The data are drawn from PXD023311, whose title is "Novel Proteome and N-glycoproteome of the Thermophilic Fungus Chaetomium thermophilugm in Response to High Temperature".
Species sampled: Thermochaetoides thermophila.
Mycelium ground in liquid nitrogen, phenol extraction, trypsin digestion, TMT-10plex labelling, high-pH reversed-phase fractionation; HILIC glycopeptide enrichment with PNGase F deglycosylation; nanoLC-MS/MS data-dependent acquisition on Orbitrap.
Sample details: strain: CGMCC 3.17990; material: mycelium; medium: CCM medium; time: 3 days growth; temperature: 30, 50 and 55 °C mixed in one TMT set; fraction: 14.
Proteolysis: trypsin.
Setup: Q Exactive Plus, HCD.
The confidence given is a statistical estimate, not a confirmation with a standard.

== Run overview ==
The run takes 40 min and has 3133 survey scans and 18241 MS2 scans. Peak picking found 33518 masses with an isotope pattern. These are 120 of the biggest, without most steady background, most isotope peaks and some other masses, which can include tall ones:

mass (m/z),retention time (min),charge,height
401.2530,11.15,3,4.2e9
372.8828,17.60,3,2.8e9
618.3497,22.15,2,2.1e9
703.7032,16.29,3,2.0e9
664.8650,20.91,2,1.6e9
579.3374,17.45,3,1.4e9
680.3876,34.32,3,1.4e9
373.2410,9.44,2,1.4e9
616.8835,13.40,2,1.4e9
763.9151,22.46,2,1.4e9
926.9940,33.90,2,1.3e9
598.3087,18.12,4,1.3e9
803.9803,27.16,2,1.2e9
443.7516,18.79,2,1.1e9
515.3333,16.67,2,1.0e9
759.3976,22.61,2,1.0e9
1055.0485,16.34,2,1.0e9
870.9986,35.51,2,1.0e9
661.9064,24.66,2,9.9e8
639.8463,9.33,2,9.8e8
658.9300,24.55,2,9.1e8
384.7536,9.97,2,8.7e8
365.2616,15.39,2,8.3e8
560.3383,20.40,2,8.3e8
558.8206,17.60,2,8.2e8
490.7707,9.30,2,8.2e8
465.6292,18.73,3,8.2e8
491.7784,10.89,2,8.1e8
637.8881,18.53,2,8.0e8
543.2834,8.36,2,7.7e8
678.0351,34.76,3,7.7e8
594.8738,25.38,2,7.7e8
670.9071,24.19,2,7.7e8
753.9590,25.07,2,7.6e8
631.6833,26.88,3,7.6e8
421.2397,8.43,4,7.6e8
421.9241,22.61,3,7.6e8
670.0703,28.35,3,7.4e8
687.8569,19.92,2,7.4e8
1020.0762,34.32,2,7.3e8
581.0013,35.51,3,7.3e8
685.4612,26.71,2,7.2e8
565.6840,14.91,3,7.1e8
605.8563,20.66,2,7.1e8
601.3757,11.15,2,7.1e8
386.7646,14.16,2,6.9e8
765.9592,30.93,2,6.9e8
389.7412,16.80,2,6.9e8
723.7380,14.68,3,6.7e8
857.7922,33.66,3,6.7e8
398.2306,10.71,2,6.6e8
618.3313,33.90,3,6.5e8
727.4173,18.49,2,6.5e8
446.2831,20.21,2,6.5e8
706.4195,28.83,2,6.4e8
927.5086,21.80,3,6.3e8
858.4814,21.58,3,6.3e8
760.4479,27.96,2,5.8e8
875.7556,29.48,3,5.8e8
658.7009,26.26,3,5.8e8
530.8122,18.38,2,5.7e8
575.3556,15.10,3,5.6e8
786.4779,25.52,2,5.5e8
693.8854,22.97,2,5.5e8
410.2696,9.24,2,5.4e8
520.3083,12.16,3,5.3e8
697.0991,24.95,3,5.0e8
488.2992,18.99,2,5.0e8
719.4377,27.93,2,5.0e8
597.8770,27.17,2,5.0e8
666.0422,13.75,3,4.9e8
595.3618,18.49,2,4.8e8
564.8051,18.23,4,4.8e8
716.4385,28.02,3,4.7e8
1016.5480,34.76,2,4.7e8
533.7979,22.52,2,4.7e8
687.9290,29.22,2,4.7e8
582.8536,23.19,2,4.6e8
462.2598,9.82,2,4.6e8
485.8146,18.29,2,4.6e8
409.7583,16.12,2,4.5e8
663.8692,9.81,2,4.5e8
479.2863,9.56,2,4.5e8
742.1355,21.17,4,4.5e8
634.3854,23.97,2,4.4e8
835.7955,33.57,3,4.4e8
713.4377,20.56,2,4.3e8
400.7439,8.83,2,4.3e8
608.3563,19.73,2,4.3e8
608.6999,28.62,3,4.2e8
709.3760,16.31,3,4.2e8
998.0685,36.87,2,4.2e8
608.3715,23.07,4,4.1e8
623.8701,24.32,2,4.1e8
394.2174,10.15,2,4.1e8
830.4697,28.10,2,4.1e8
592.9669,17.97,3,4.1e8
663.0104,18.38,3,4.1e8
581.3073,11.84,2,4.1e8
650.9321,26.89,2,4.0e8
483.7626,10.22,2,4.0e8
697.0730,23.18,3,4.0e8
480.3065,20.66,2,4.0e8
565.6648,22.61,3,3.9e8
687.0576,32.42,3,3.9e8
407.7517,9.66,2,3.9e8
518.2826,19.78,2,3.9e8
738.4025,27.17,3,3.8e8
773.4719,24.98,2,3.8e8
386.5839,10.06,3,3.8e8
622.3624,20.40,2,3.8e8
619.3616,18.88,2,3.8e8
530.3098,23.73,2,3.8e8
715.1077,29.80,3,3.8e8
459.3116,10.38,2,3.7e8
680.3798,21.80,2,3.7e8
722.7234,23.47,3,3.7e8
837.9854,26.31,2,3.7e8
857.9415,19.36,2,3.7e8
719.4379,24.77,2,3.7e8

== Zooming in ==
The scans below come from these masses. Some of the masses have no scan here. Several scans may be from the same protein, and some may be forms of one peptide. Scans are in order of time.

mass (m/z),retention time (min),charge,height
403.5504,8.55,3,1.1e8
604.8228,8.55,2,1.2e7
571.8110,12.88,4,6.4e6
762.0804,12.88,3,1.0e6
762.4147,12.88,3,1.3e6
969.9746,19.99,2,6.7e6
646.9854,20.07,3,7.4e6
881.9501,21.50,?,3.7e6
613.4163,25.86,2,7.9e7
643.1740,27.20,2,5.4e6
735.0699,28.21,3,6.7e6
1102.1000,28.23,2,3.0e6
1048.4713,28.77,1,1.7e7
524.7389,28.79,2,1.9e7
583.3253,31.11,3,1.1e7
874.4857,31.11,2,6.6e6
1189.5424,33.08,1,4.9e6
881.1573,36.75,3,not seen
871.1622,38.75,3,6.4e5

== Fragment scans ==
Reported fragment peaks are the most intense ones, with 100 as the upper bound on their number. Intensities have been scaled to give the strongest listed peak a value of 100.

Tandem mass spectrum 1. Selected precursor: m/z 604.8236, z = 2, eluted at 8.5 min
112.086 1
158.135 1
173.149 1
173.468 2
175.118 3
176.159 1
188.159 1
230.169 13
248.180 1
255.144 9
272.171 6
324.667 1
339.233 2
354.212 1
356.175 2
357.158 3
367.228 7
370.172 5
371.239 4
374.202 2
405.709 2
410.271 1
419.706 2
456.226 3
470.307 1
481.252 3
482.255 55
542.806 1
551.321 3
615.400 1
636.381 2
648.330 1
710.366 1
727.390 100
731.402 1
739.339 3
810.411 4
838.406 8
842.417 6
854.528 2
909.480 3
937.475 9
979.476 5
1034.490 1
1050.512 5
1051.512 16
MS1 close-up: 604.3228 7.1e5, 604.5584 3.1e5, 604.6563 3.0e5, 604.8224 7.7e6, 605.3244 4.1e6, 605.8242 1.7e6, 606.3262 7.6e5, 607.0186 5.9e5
Likeliest peptide: (tmt)-HDPC(cam)VVPR
Estimated confidence: 0.99
Not ruled out: nothing close
Source protein: Chorismate synthase (CTHT_0015480, G0S202, Chaetomium thermophilum)
Peak labels: immonium R-NH3 112.086 | y1 175.118 | tag ion 230.169 | y2-NH3 255.144 | y2 272.171 | a1 339.233 | y3-NH3 354.212 | int(PC(cam)V) 357.158 | b1 367.228 | b4^2 370.172 | y3 371.239 | b5^2 419.706 | int(PC(cam)VV) 456.226 | y4 470.307 | b2 482.255 | y6-NH3 710.366 | y6 727.390 | b4 739.339 | a5 810.411 | b5 838.406 | y7 842.417 | a6 909.480 | b6 937.475

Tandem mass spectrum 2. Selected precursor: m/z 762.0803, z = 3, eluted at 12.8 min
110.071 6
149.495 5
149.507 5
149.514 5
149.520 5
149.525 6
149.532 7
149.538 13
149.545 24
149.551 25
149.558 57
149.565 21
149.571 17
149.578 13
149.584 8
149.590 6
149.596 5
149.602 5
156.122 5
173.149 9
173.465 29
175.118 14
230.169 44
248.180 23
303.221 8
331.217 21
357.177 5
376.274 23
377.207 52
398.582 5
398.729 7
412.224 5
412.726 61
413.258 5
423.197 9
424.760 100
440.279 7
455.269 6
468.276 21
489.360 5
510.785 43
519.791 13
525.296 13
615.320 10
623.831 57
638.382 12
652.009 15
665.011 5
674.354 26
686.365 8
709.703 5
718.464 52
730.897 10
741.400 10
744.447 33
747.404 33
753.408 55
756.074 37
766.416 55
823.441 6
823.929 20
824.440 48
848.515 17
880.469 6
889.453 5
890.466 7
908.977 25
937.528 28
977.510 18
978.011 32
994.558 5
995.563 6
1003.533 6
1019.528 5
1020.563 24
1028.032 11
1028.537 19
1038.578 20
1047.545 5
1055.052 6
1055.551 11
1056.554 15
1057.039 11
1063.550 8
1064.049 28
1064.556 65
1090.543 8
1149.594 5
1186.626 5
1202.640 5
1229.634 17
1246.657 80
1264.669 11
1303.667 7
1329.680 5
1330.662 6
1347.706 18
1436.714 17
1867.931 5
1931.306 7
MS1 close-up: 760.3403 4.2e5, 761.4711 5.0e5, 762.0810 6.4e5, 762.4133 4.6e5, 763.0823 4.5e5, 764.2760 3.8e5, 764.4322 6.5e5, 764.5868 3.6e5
Likeliest peptide: (tmt)-THGLDAITPEGDTTNK(tmt)R
Estimated confidence: 0.99
Not ruled out: nothing close
Source protein: Structural maintenance of chromosomes protein (CTHT_0026200, G0S6B9, Chaetomium thermophilum)
Peak labels: immonium H 110.071 | y1 175.118 | tag ion 230.169 | a1 303.221 | b1 331.217 | int(GLDA) 357.177 | b5^2 377.207 | b6^2 412.726 | int(HGLD) 423.197 | y5^2 424.760 | a2 440.279 | b2 468.276 | y7^2 510.785 | b8^2 519.791 | b3 525.296 | y9-NH3^2 615.320 | y9^2 623.831 | b4 638.382 | y16^3 652.009 | y10^2 674.354 | y11^2 730.897 | b5 753.408 | precursor-H2O^3 756.074 | y12^2 766.416 | y13^2 823.929 | b6 824.440 | y5 848.515 | y14^2 880.469 | y15^2 908.977 | b7 937.528 | y16^2 977.510 | y16^2 iso1 978.011 | y7-NH3 1003.533 | y7 1020.563 | b8 1038.578 | b16^2 1055.551 | y8 1149.594 | y9-NH3 1229.634 | y9 1246.657 | b10 1264.669 | y10 1347.706 | b12 1436.714

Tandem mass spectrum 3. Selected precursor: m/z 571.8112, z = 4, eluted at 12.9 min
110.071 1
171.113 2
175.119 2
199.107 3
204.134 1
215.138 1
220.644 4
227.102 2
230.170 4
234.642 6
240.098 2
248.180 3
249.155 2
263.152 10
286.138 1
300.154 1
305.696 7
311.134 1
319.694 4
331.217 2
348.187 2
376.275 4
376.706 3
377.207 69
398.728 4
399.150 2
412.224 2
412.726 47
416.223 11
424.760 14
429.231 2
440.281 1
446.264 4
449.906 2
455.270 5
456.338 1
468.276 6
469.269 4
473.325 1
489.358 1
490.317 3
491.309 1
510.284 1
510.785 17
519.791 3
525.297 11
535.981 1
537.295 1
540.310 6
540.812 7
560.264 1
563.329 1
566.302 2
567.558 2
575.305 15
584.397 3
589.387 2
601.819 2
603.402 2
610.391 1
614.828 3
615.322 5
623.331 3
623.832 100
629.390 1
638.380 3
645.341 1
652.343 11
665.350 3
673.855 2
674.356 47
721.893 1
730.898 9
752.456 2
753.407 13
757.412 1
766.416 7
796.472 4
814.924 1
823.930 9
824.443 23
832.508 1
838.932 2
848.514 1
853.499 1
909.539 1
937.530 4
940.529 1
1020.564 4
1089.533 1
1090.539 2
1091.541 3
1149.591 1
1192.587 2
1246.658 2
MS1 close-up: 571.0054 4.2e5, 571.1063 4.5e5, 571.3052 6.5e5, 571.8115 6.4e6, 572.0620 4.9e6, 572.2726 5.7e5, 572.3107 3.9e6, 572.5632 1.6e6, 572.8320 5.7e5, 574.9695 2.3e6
Same neutral mass as scan 2, at another charge and at about the same time. Shared peaks include that scan's y7, y7^2, y9, y9^2, y10^2, y11^2, y12^2 and y13^2.
Likeliest peptide: (tmt)-THGLDAITPEGDTTNK(tmt)R
Estimated confidence: 0.99
Not ruled out: nothing close
Source protein: Structural maintenance of chromosomes protein (CTHT_0026200, G0S6B9, Chaetomium thermophilum)
Peak labels: immonium H 110.071 | int(GL) 171.113 | y1 175.119 | int(TP) 199.107 | int(IT) 215.138 | int(PE) 227.102 | tag ion 230.170 | b2^2 234.642 | b3^2 263.152 | int(GLD) 286.138 | int(LDA) 300.154 | b4^2 319.694 | b1 331.217 | b5^2 377.207 | int(PEGD) 399.150 | b6^2 412.726 | y9^3 416.223 | y5^2 424.760 | a2 440.281 | y10^3 449.906 | b2 468.276 | b7^2 469.269 | y7^2 510.785 | b8^2 519.791 | b3 525.297 | y8-H2O^2 566.302 | precursor-NH3^4 567.558 | y8^2 575.305 | y9-H2O^2 614.828 | y9-NH3^2 615.322 | y9^2 623.832 | y3-NH3 629.390 | b4 638.380 | b11-H2O^2 652.343 | y10-H2O^2 665.350 | y10^2 674.356 | y11-H2O^2 721.893 | y11^2 730.898 | b5 753.407 | y12-H2O^2 757.412 | y12^2 766.416 | y13-H2O^2 814.924 | y13^2 823.930 | b6 824.443 | y5 848.514 | a7 909.539 | b7 937.530 | y7 1020.564 | y9 1246.658

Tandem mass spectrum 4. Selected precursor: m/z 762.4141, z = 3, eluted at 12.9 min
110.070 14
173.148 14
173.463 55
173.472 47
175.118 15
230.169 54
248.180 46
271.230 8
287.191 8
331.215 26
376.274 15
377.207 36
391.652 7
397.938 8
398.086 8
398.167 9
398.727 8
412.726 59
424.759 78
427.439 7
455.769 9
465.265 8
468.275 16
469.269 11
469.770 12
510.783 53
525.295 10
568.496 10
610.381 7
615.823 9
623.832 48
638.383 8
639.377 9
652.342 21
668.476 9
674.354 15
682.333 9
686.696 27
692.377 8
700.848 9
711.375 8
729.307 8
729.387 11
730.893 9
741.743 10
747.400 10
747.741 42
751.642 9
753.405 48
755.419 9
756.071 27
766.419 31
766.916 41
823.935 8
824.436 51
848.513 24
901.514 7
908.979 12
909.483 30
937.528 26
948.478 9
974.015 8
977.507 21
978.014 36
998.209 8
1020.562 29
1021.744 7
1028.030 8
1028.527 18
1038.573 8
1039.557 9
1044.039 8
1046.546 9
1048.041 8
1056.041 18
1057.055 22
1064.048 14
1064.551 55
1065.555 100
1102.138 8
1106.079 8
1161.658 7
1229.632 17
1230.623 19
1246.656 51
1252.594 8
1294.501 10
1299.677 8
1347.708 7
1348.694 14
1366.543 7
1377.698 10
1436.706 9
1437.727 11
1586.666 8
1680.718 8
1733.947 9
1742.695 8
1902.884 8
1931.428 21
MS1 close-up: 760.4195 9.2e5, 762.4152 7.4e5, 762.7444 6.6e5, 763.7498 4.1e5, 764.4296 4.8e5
Likeliest peptide: (tmt)-THGLDAITPEGDTTNK(tmt)R selected as M+1
Estimated confidence: 0.99
Not ruled out: nothing close
Source protein: Structural maintenance of chromosomes protein (CTHT_0026200, G0S6B9, Chaetomium thermophilum)
Peak labels: immonium H 110.070 | y1 175.118 | tag ion 230.169 | b1 331.215 | b5^2 377.207 | b6^2 412.726 | y5^2 424.759 | b2 468.275 | b7^2 469.269 | b7^2 iso1 469.770 | y7^2 510.783 | b3 525.295 | a4 610.381 | y9^2 623.832 | b4 638.383 | b11-H2O^2 652.342 | y10^2 674.354 | y11^2 730.893 | b5 753.405 | precursor-H2O^3 756.071 | y12^2 766.419 | y12^2 iso1 766.916 | y13^2 823.935 | b6 824.436 | y5 848.513 | y15^2 908.979 | y15^2 iso1 909.483 | b7 937.528 | y16^2 977.507 | y16^2 iso1 978.014 | y7 1020.562 | b8 1038.573 | b16-H2O^2 1046.546 | y9-NH3 1229.632 | y9 1246.656 | y10 1347.708 | b12 1436.706

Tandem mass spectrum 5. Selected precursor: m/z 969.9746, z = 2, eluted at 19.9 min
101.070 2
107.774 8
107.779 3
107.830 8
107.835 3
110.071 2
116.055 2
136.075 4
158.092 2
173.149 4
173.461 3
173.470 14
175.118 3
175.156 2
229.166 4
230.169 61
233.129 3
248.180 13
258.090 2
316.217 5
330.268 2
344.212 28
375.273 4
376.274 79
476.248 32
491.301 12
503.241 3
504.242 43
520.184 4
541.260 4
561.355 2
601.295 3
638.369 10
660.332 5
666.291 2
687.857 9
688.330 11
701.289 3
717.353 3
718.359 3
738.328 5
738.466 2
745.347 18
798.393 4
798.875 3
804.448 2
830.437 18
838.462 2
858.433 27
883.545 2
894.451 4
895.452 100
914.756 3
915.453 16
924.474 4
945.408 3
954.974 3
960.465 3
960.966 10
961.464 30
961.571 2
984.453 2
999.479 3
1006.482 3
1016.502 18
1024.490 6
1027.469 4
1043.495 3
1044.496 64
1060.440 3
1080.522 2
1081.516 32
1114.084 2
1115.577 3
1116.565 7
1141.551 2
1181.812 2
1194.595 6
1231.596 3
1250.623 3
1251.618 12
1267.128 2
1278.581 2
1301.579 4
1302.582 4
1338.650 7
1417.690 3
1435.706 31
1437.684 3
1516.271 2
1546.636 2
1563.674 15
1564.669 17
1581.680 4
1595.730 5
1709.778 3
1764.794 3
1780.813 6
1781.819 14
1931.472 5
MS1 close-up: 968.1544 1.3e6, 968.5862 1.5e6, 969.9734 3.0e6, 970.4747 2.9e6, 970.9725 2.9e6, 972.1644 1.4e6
Likeliest peptide: (tmt)-NC(cam)PSGLGEPC(cam)FDK(tmt)
Estimated confidence: 0.99
Not ruled out: nothing close
Source protein: Chorismate synthase (CTHT_0015480, G0S202, Chaetomium thermophilum)
Peak labels: tag ion 230.169 | int(C(cam)P) 258.090 | a1 316.217 | b1 344.212 | y1 376.274 | a2 476.248 | y2 491.301 | b2 504.242 | int(PC(cam)FD) 520.184 | y7^2 541.260 | b3 601.295 | y3 638.369 | a4 660.332 | b4 688.330 | a5 717.353 | y11^2 718.359 | b5 745.347 | y4 798.393 | a6 830.437 | b6 858.433 | y5 895.452 | b7 915.453 | precursor-H2O^2 960.966 | precursor-NH3^2 961.464 | y6-H2O 1006.482 | a8 1016.502 | y6 1024.490 | b8-NH3 1027.469 | b8 1044.496 | y7 1081.516 | b9 1141.551 | y8 1194.595 | y9 1251.618 | b10 1301.579 | b10 iso1 1302.582 | y10 1338.650 | y11-H2O 1417.690 | y11 1435.706 | b12-NH3 1546.636 | b12 1563.674 | b12 iso1 1564.669 | y12 1595.730

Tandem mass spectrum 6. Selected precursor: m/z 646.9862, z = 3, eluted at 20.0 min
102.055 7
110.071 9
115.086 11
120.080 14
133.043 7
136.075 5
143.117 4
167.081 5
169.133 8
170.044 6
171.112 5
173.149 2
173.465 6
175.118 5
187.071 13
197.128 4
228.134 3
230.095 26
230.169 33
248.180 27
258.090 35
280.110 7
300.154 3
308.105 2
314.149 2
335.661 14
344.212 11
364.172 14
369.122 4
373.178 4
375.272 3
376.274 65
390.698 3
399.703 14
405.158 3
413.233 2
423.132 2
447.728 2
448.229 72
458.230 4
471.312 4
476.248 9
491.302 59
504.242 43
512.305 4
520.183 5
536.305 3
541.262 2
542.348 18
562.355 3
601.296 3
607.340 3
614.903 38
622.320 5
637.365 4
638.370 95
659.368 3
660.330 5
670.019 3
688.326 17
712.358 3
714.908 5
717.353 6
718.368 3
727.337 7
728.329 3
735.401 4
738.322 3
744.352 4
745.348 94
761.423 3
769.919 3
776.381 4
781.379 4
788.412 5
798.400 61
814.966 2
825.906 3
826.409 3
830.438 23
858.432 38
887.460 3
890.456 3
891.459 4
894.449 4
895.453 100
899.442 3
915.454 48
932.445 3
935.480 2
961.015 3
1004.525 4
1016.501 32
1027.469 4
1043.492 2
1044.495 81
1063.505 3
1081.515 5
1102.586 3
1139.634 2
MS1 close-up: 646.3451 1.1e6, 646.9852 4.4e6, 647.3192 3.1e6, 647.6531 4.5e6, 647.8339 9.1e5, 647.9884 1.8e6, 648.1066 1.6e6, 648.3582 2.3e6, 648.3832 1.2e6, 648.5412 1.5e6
Same neutral mass as scan 5, at another charge and at about the same time. The peaks in common include scan 5's b8, y1, y2, y3, y4, y5, y7 and y7^2.
Likeliest peptide: (tmt)-NC(cam)PSGLGEPC(cam)FDK(tmt)
Estimated confidence: 0.99
Not ruled out: nothing close
Source protein: Chorismate synthase (CTHT_0015480, G0S202, Chaetomium thermophilum)
Peak labels: immonium E 102.055 | immonium F 120.080 | immonium C(cam) 133.043 | int(GL-CO) 143.117 | int(GL) 171.112 | int(GE) 187.071 | int(GLG) 228.134 | int(C(cam)P-CO) 230.095 | tag ion 230.169 | int(C(cam)P) 258.090 | int(C(cam)F-CO) 280.110 | int(LGE) 300.154 | int(C(cam)F) 308.105 | b1 344.212 | y1 376.274 | y4-H2O^2 390.698 | y4^2 399.703 | int(PC(cam)F) 405.158 | int(C(cam)FD) 423.132 | y5^2 448.229 | a2 476.248 | y2 491.302 | b2 504.242 | int(PC(cam)FD) 520.183 | y7^2 541.262 | b3 601.296 | y3 638.370 | a4 660.330 | b4 688.326 | a5 717.353 | b5-H2O 727.337 | b5 745.348 | y4-NH3 781.379 | y4 798.400 | a6 830.438 | b6 858.432 | a7 887.460 | y5 895.453 | b7 915.454 | a8 1016.501 | b8-NH3 1027.469 | b8 1044.495 | y7-H2O 1063.505 | y7 1081.515

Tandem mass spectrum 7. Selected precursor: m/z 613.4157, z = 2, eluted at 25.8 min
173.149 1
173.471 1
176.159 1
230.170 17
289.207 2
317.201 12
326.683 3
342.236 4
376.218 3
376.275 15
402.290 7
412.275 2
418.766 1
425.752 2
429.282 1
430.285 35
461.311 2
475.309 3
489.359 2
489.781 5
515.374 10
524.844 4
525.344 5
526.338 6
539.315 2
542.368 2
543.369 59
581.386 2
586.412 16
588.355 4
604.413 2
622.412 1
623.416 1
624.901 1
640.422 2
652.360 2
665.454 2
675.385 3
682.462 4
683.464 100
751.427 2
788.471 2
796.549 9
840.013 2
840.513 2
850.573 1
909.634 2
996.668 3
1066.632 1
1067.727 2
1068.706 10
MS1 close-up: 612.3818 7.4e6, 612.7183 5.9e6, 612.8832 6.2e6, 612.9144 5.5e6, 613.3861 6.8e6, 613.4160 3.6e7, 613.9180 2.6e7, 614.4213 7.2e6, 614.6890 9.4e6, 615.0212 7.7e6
Likeliest peptide: (tmt)-SLLPPLK(tmt)
Estimated confidence: 0.99
Not ruled out: nothing close
Source protein: Chorismate synthase (CTHT_0015480, G0S202, Chaetomium thermophilum)
Peak labels: tag ion 230.170 | a1 289.207 | b1 317.201 | y4^2 342.236 | y1 376.275 | a2 402.290 | b2-H2O 412.275 | b2 430.285 | y2 489.359 | a3 515.374 | b3 543.369 | y3 586.412 | precursor-H2O^2 604.413 | b4-H2O 622.412 | b4 640.422 | y4-H2O 665.454 | y4 683.464 | y5 796.549 | y6 909.634

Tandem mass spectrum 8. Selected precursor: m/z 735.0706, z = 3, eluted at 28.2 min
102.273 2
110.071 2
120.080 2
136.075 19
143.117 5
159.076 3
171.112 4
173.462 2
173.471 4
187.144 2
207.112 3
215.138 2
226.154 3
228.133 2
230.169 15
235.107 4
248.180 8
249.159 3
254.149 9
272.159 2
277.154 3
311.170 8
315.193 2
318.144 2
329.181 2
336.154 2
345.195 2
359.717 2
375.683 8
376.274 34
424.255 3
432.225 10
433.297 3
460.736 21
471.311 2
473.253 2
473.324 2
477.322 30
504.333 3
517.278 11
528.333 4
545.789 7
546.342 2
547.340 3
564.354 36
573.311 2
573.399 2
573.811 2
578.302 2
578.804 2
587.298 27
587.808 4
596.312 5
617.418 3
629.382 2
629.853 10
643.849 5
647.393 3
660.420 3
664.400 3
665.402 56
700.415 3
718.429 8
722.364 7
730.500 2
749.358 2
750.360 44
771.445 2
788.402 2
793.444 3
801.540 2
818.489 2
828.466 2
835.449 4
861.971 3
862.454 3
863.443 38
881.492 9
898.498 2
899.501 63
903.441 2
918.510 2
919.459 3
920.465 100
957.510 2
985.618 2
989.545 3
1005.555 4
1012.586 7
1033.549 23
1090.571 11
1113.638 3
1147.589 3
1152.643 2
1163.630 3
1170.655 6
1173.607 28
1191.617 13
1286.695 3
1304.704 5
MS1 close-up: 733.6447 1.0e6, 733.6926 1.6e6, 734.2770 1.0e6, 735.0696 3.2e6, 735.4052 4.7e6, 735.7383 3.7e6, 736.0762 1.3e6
Likeliest peptide: (tmt)-DGANYLGIGTIYATSTK(tmt)
Estimated confidence: 0.99
Not ruled out: nothing close
Source protein: Thiamine biosynthetic bifunctional enzyme-like protein (CTHT_0024040, G0S545, Chaetomium thermophilum)
Peak labels: immonium Y 136.075 | int(LG-CO) 143.117 | int(GT) 159.076 | int(LG) 171.112 | int(TI-CO) 187.144 | int(YA-CO) 207.112 | int(TI) 215.138 | int(GIG) 228.133 | tag ion 230.169 | int(YA) 235.107 | int(YL-CO) 249.159 | int(IGT-H2O) 254.149 | int(IGT) 272.159 | int(YL) 277.154 | int(YAT-H2O) 318.144 | int(GIGT) 329.181 | int(YAT) 336.154 | b1 345.195 | y5-H2O^2 359.717 | y1 376.274 | b3 473.253 | y2 477.322 | y3-H2O 546.342 | y3 564.354 | b4 587.298 | y4-H2O 647.393 | y4 665.402 | y5-H2O 718.429 | a5 722.364 | b5 750.360 | a6 835.449 | b6 863.443 | y6-H2O 881.492 | y6 899.501 | b7-NH3 903.441 | b7 920.465 | a8 1005.555 | y7 1012.586 | b8 1033.549 | b9 1090.571 | y8 1113.638 | y9-H2O 1152.643 | a10 1163.630 | y9 1170.655 | b10-H2O 1173.607 | b10 1191.617 | b11-H2O 1286.695 | b11 1304.704

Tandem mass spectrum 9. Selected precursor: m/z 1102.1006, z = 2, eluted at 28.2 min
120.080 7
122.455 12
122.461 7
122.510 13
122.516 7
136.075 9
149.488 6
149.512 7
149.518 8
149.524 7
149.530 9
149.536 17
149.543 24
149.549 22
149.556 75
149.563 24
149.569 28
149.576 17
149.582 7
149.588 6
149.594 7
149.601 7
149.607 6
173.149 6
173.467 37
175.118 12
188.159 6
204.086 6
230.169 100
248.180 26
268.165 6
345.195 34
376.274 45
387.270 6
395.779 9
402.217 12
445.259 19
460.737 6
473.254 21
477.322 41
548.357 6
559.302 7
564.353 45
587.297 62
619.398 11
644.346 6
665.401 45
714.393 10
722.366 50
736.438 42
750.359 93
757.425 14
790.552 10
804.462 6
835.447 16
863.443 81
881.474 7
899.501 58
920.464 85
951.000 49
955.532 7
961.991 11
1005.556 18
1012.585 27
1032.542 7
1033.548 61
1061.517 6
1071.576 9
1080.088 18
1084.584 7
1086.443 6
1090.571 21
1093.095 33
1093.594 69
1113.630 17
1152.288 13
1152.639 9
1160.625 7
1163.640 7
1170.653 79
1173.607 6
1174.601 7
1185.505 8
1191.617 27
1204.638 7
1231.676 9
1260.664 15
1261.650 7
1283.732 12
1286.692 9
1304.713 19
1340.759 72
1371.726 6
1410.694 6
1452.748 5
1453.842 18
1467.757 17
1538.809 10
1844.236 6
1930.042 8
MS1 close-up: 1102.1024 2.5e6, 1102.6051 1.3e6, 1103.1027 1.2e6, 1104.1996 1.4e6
Same neutral mass as scan 8, at another charge and at about the same time. The peaks in common include scan 8's y1, y2, y3, y4, y6, y7, y8 and y9.
Likeliest peptide: (tmt)-DGANYLGIGTIYATSTK(tmt)
Estimated confidence: 0.99
Not ruled out: nothing close
Source protein: Thiamine biosynthetic bifunctional enzyme-like protein (CTHT_0024040, G0S545, Chaetomium thermophilum)
Peak labels: immonium Y 136.075 | tag ion 230.169 | b1 345.195 | y1 376.274 | b2 402.217 | a3 445.259 | b3 473.254 | y2 477.322 | a4 559.302 | y3 564.353 | b4 587.297 | y4 665.401 | a5 722.366 | y5 736.438 | b5 750.359 | a6 835.447 | b6 863.443 | y6 899.501 | b7 920.464 | a8 1005.556 | y7 1012.585 | b8 1033.548 | b9 1090.571 | precursor-H2O^2 1093.095 | precursor-NH3^2 1093.594 | y8 1113.630 | y9-H2O 1152.639 | y9 1170.653 | b10-H2O 1173.607 | b10-NH3 1174.601 | b10 1191.617 | y10 1283.732 | b11-H2O 1286.692 | y11 1340.759 | y12 1453.842 | b12 1467.757 | b13 1538.809

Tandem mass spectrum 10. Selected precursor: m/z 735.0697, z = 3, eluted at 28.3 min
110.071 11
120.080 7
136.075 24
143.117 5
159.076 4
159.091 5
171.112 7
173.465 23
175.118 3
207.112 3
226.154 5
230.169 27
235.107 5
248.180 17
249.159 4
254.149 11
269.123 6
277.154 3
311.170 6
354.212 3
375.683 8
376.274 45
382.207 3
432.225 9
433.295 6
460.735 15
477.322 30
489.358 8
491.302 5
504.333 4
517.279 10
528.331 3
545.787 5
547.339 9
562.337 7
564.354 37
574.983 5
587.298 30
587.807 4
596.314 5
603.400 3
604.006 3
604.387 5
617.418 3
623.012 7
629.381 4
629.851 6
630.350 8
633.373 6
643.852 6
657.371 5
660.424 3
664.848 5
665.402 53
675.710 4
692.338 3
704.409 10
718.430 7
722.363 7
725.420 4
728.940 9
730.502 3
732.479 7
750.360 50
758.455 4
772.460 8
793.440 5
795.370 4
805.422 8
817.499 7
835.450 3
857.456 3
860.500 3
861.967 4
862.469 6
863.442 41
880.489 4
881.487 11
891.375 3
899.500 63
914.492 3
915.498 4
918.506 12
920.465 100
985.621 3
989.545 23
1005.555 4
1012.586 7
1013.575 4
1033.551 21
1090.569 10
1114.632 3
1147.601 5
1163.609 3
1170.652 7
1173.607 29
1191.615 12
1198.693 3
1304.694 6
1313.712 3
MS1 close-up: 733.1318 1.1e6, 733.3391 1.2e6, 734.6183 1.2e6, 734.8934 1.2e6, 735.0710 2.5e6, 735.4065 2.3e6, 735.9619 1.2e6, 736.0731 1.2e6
Same neutral mass as scan 9, at another charge and at about the same time. Recurring here: that scan's b10, y1, y2, y3, y4, y6, y7 and y9.
Likeliest peptide: (tmt)-DGANYLGIGTIYATSTK(tmt)
Estimated confidence: 0.99
Not ruled out: nothing close
Source protein: Thiamine biosynthetic bifunctional enzyme-like protein (CTHT_0024040, G0S545, Chaetomium thermophilum)
Peak labels: immonium Y 136.075 | int(LG-CO) 143.117 | int(GT) 159.076 | int(LG) 171.112 | int(YA-CO) 207.112 | tag ion 230.169 | int(YA) 235.107 | int(YL-CO) 249.159 | int(YL) 277.154 | y1 376.274 | y2 477.322 | y3 564.354 | b4 587.298 | y10-H2O^2 633.373 | y4 665.402 | y5-H2O 718.430 | a5 722.363 | b5 750.360 | a6 835.450 | y14-NH3^2 857.456 | b6 863.442 | y6-H2O 881.487 | y6 899.500 | b7 920.465 | a8 1005.555 | y7 1012.586 | b8 1033.551 | b9 1090.569 | y9 1170.652 | b10-H2O 1173.607 | b10 1191.615 | b11 1304.694

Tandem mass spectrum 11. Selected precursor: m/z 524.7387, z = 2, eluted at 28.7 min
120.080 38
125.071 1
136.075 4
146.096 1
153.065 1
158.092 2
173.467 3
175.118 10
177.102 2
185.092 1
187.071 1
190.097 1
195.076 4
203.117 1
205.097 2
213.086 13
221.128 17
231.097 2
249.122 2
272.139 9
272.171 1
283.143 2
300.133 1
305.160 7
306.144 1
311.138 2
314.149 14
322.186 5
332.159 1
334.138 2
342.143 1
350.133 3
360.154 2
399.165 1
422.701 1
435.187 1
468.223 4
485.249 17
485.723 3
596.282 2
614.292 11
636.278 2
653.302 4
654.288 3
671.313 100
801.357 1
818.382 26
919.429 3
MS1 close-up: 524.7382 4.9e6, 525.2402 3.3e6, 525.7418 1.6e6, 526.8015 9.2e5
Likeliest peptide: (ac)-STFGEYFR
Estimated confidence: 0.99
Not ruled out: nothing close
Source protein: Chorismate synthase (CTHT_0015480, G0S202, Chaetomium thermophilum)
Peak labels: immonium F 120.080 | immonium Y 136.075 | y1-NH3 158.092 | y1 175.118 | int(FG-CO) 177.102 | int(GE) 187.071 | int(FG) 205.097 | b2-H2O 213.086 | int(TF-CO) 221.128 | b2 231.097 | int(TF) 249.122 | int(YF-CO) 283.143 | y2-NH3 305.160 | int(TFG) 306.144 | int(YF) 311.138 | y2 322.186 | int(FGE) 334.138 | int(GEY) 350.133 | b3-H2O 360.154 | b4 435.187 | y3-NH3 468.223 | y3 485.249 | y4-H2O 596.282 | y4 614.292 | y5-H2O 653.302 | y5-NH3 654.288 | y5 671.313 | y6-NH3 801.357 | y6 818.382 | y7 919.429

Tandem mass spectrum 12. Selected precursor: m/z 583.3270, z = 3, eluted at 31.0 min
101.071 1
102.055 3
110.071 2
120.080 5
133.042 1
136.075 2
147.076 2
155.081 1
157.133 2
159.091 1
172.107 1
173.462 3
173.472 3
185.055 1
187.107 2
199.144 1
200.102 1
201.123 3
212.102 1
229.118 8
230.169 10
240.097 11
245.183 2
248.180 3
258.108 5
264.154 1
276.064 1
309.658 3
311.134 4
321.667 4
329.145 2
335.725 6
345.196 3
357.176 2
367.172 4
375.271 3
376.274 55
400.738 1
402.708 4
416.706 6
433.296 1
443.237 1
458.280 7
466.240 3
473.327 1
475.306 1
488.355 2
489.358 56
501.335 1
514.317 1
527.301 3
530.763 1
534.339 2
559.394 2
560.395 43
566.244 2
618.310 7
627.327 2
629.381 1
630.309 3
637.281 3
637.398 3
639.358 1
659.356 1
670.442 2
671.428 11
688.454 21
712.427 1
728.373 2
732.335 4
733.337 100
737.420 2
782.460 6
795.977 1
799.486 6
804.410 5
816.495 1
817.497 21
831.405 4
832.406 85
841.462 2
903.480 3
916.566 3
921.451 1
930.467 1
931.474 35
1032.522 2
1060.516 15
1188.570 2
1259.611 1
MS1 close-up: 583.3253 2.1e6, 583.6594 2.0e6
Likeliest peptide: (tmt)-DLC(cam)DVVEQAIK(tmt)
Estimated confidence: 0.99
Not ruled out: nothing close
Source protein: Thiamine biosynthetic bifunctional enzyme-like protein (CTHT_0024040, G0S545, Chaetomium thermophilum)
Peak labels: immonium Q 101.071 | immonium E 102.055 | immonium C(cam) 133.042 | int(QA-CO) 172.107 | int(VV) 199.144 | int(QA) 200.102 | int(VE-CO) 201.123 | int(VE) 229.118 | tag ion 230.169 | int(EQ-H2O) 240.097 | y2^2 245.183 | int(EQ) 258.108 | int(C(cam)D) 276.064 | int(EQA-H2O) 311.134 | int(EQA) 329.145 | b1 345.196 | int(VEQ) 357.176 | y1 376.274 | y5-NH3^2 400.738 | b2 458.280 | y2 489.358 | y3 560.395 | b3 618.310 | y4-H2O 670.442 | y4-NH3 671.428 | y4 688.454 | b4 733.337 | y5-H2O 799.486 | a5 804.410 | y5 817.497 | b5 832.406 | a6 903.480 | y6 916.566 | b6 931.474 | a7 1032.522 | b7 1060.516 | b8 1188.570 | b9 1259.611

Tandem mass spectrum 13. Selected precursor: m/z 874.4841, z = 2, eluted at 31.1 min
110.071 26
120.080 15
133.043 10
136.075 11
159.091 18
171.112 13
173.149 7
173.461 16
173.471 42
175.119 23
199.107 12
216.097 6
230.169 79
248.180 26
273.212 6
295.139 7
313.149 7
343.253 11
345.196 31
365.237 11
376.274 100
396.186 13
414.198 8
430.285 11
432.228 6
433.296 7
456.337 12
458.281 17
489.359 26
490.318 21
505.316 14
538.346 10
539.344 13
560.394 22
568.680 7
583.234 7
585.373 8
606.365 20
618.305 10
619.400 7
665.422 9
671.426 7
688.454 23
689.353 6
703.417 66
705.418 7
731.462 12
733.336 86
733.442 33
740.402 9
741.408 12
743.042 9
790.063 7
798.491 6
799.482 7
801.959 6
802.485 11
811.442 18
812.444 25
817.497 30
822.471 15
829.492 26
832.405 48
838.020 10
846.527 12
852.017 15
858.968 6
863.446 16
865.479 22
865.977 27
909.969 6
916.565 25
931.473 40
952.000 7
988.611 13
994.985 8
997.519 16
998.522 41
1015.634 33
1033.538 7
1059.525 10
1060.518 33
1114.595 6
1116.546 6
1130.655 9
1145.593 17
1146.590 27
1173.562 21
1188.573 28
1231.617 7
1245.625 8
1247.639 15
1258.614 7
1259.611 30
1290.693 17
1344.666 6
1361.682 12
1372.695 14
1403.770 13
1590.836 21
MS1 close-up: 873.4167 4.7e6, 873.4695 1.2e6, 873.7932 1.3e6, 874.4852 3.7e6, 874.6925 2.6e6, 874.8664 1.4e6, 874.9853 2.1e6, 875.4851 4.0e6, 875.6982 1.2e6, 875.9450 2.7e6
The same neutral mass as scan 12, in a different charge state and at about the same time. The peaks in common include scan 12's b8, b9, y1, y2, y3, y4, y5 and y6.
Likeliest peptide: (tmt)-DLC(cam)DVVEQAIK(tmt)
Estimated confidence: 0.99
Not ruled out: nothing close
Source protein: Thiamine biosynthetic bifunctional enzyme-like protein (CTHT_0024040, G0S545, Chaetomium thermophilum)
Peak labels: immonium C(cam) 133.043 | tag ion 230.169 | b1 345.196 | y1 376.274 | a2 430.285 | b2 458.281 | y2 489.359 | y3 560.394 | b3 618.305 | y4-NH3 671.426 | y4 688.454 | b4 733.336 | y5-H2O 799.482 | y5 817.497 | b5 832.405 | precursor-H2O^2 865.479 | precursor-NH3^2 865.977 | y6 916.565 | b6 931.473 | y7 1015.634 | b7 1060.518 | y8 1130.655 | b8 1188.573 | a9 1231.617 | b9 1259.611 | y9 1290.693 | b10 1372.695 | y10 1403.770

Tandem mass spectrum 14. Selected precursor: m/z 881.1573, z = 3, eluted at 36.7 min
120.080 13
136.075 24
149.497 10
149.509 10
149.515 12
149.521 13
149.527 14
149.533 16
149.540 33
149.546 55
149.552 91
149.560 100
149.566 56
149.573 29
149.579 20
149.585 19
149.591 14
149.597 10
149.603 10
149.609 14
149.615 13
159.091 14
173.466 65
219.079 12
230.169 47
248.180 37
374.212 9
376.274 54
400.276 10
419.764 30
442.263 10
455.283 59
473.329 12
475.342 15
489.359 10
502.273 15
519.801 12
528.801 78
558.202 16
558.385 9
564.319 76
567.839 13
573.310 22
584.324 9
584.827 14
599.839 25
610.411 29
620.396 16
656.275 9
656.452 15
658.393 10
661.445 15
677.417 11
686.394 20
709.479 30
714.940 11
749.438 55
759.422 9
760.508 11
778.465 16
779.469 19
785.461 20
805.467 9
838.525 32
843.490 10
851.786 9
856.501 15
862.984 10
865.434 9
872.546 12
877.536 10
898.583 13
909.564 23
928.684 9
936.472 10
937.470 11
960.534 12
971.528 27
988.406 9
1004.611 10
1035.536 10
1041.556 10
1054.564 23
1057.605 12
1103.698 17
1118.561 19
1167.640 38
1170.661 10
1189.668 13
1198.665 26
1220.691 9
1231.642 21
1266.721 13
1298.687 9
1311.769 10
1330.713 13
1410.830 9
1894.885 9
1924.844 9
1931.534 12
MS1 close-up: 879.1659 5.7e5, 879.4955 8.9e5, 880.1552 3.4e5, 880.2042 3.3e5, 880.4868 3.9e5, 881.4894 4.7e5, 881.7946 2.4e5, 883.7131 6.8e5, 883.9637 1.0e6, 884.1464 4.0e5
Likeliest peptide: (tmt)-AVPIVEAM(ox)AALVIM(ox)DAVLAQQAR
Estimated confidence: 0.99
Not ruled out: nothing close
Source protein: Chorismate synthase (CTHT_0015480, G0S202, Chaetomium thermophilum)
Peak labels: tag ion 230.169 | y3 374.212 | b2 400.276 | y4 502.273 | y5 573.310 | b4 610.411 | y6 686.394 | b5 709.479 | y7 785.461 | b6 838.525 | y8 856.501 | b7 909.564 | y9 971.528 | y10-CH4SO 1054.564 | y10 1118.561 | y11-CH4SO 1167.640 | b10 1198.665 | y11 1231.642 | y12-CH4SO 1266.721 | b11 1311.769 | y12 1330.713 | b12 1410.830

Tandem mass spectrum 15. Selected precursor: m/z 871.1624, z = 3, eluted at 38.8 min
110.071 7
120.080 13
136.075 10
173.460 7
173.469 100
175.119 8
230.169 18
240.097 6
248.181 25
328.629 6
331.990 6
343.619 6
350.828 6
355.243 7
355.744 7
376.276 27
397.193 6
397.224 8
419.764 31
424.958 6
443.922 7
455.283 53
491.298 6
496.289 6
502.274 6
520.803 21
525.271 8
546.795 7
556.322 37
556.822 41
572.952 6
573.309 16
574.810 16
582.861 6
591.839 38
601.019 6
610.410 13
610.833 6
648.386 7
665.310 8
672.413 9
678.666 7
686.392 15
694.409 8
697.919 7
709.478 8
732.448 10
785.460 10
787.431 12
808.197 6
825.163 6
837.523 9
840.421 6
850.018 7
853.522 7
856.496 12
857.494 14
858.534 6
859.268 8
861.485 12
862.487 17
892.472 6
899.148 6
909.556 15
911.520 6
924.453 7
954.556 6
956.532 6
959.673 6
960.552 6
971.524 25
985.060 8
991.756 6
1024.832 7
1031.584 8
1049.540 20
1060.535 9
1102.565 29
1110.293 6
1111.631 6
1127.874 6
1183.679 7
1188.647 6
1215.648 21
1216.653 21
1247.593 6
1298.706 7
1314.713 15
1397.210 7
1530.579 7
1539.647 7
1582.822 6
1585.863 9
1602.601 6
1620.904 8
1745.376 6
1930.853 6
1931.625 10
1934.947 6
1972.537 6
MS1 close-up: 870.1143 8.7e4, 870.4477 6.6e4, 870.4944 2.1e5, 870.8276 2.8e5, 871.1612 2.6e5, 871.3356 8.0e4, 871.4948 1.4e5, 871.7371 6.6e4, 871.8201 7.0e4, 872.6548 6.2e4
Likeliest peptide: (tmt)-AVPIVEAMAALVIMDAVLAQQAR selected as M+2
Estimated confidence: 0.99
Not ruled out: nothing close
Source protein: Chorismate synthase (CTHT_0015480, G0S202, Chaetomium thermophilum)
Peak labels: y1 175.119 | tag ion 230.169 | y4 502.274 | y5 573.309 | b4 610.410 | y6 686.392 | b5 709.478 | y7 785.460 | y8 856.496 | y8 iso1 857.494 | b7 909.556 | y9 971.524 | y10 1102.565 | b9 1111.631 | y11 1215.648 | y11 iso1 1216.653 | y12 1314.713

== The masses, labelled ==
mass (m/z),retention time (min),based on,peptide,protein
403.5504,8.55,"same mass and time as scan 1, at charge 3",(tmt)-HDPC(cam)VVPR,Chorismate synthase (G0S202)
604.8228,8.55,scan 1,(tmt)-HDPC(cam)VVPR,Chorismate synthase (G0S202)
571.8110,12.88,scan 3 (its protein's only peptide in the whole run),(tmt)-THGLDAITPEGDTTNK(tmt)R,Structural maintenance of chromosomes protein (G0S6B9) (rests on one peptide)
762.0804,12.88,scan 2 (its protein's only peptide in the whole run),(tmt)-THGLDAITPEGDTTNK(tmt)R,Structural maintenance of chromosomes protein (G0S6B9) (rests on one peptide)
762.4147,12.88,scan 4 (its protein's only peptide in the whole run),(tmt)-THGLDAITPEGDTTNK(tmt)R selected as M+1,Structural maintenance of chromosomes protein (G0S6B9) (rests on one peptide)
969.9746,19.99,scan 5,(tmt)-NC(cam)PSGLGEPC(cam)FDK(tmt),Chorismate synthase (G0S202)
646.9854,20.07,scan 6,(tmt)-NC(cam)PSGLGEPC(cam)FDK(tmt),Chorismate synthase (G0S202)
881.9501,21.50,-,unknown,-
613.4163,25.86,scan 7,(tmt)-SLLPPLK(tmt),Chorismate synthase (G0S202)
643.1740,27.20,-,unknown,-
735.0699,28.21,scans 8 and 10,(tmt)-DGANYLGIGTIYATSTK(tmt),Thiamine biosynthetic bifunctional enzyme-like protein (G0S545)
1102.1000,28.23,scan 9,(tmt)-DGANYLGIGTIYATSTK(tmt),Thiamine biosynthetic bifunctional enzyme-like protein (G0S545)
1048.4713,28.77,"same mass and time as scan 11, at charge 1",(ac)-STFGEYFR,Chorismate synthase (G0S202)
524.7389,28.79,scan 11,(ac)-STFGEYFR,Chorismate synthase (G0S202)
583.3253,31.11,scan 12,(tmt)-DLC(cam)DVVEQAIK(tmt),Thiamine biosynthetic bifunctional enzyme-like protein (G0S545)
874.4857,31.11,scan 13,(tmt)-DLC(cam)DVVEQAIK(tmt),Thiamine biosynthetic bifunctional enzyme-like protein (G0S545)
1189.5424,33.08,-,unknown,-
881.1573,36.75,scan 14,(tmt)-AVPIVEAM(ox)AALVIM(ox)DAVLAQQAR,Chorismate synthase (G0S202)
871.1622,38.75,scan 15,(tmt)-AVPIVEAMAALVIMDAVLAQQAR selected as M+2,Chorismate synthase (G0S202)

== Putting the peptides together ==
- Scans 1, 5, 6, 7, 11, 14 and 15: 5 peptides of Chorismate synthase (CTHT_0015480, G0S202, Chaetomium thermophilum). These scans cover residues 2-9, 234-246, 365-395 and 400-406 of its 427 residues.
- Scans 8, 9, 10, 12 and 13: 2 peptides of Thiamine biosynthetic bifunctional enzyme-like protein (CTHT_0024040, G0S545, Chaetomium thermophilum). These scans cover residues 46-56 and 147-163 of its 546 residues.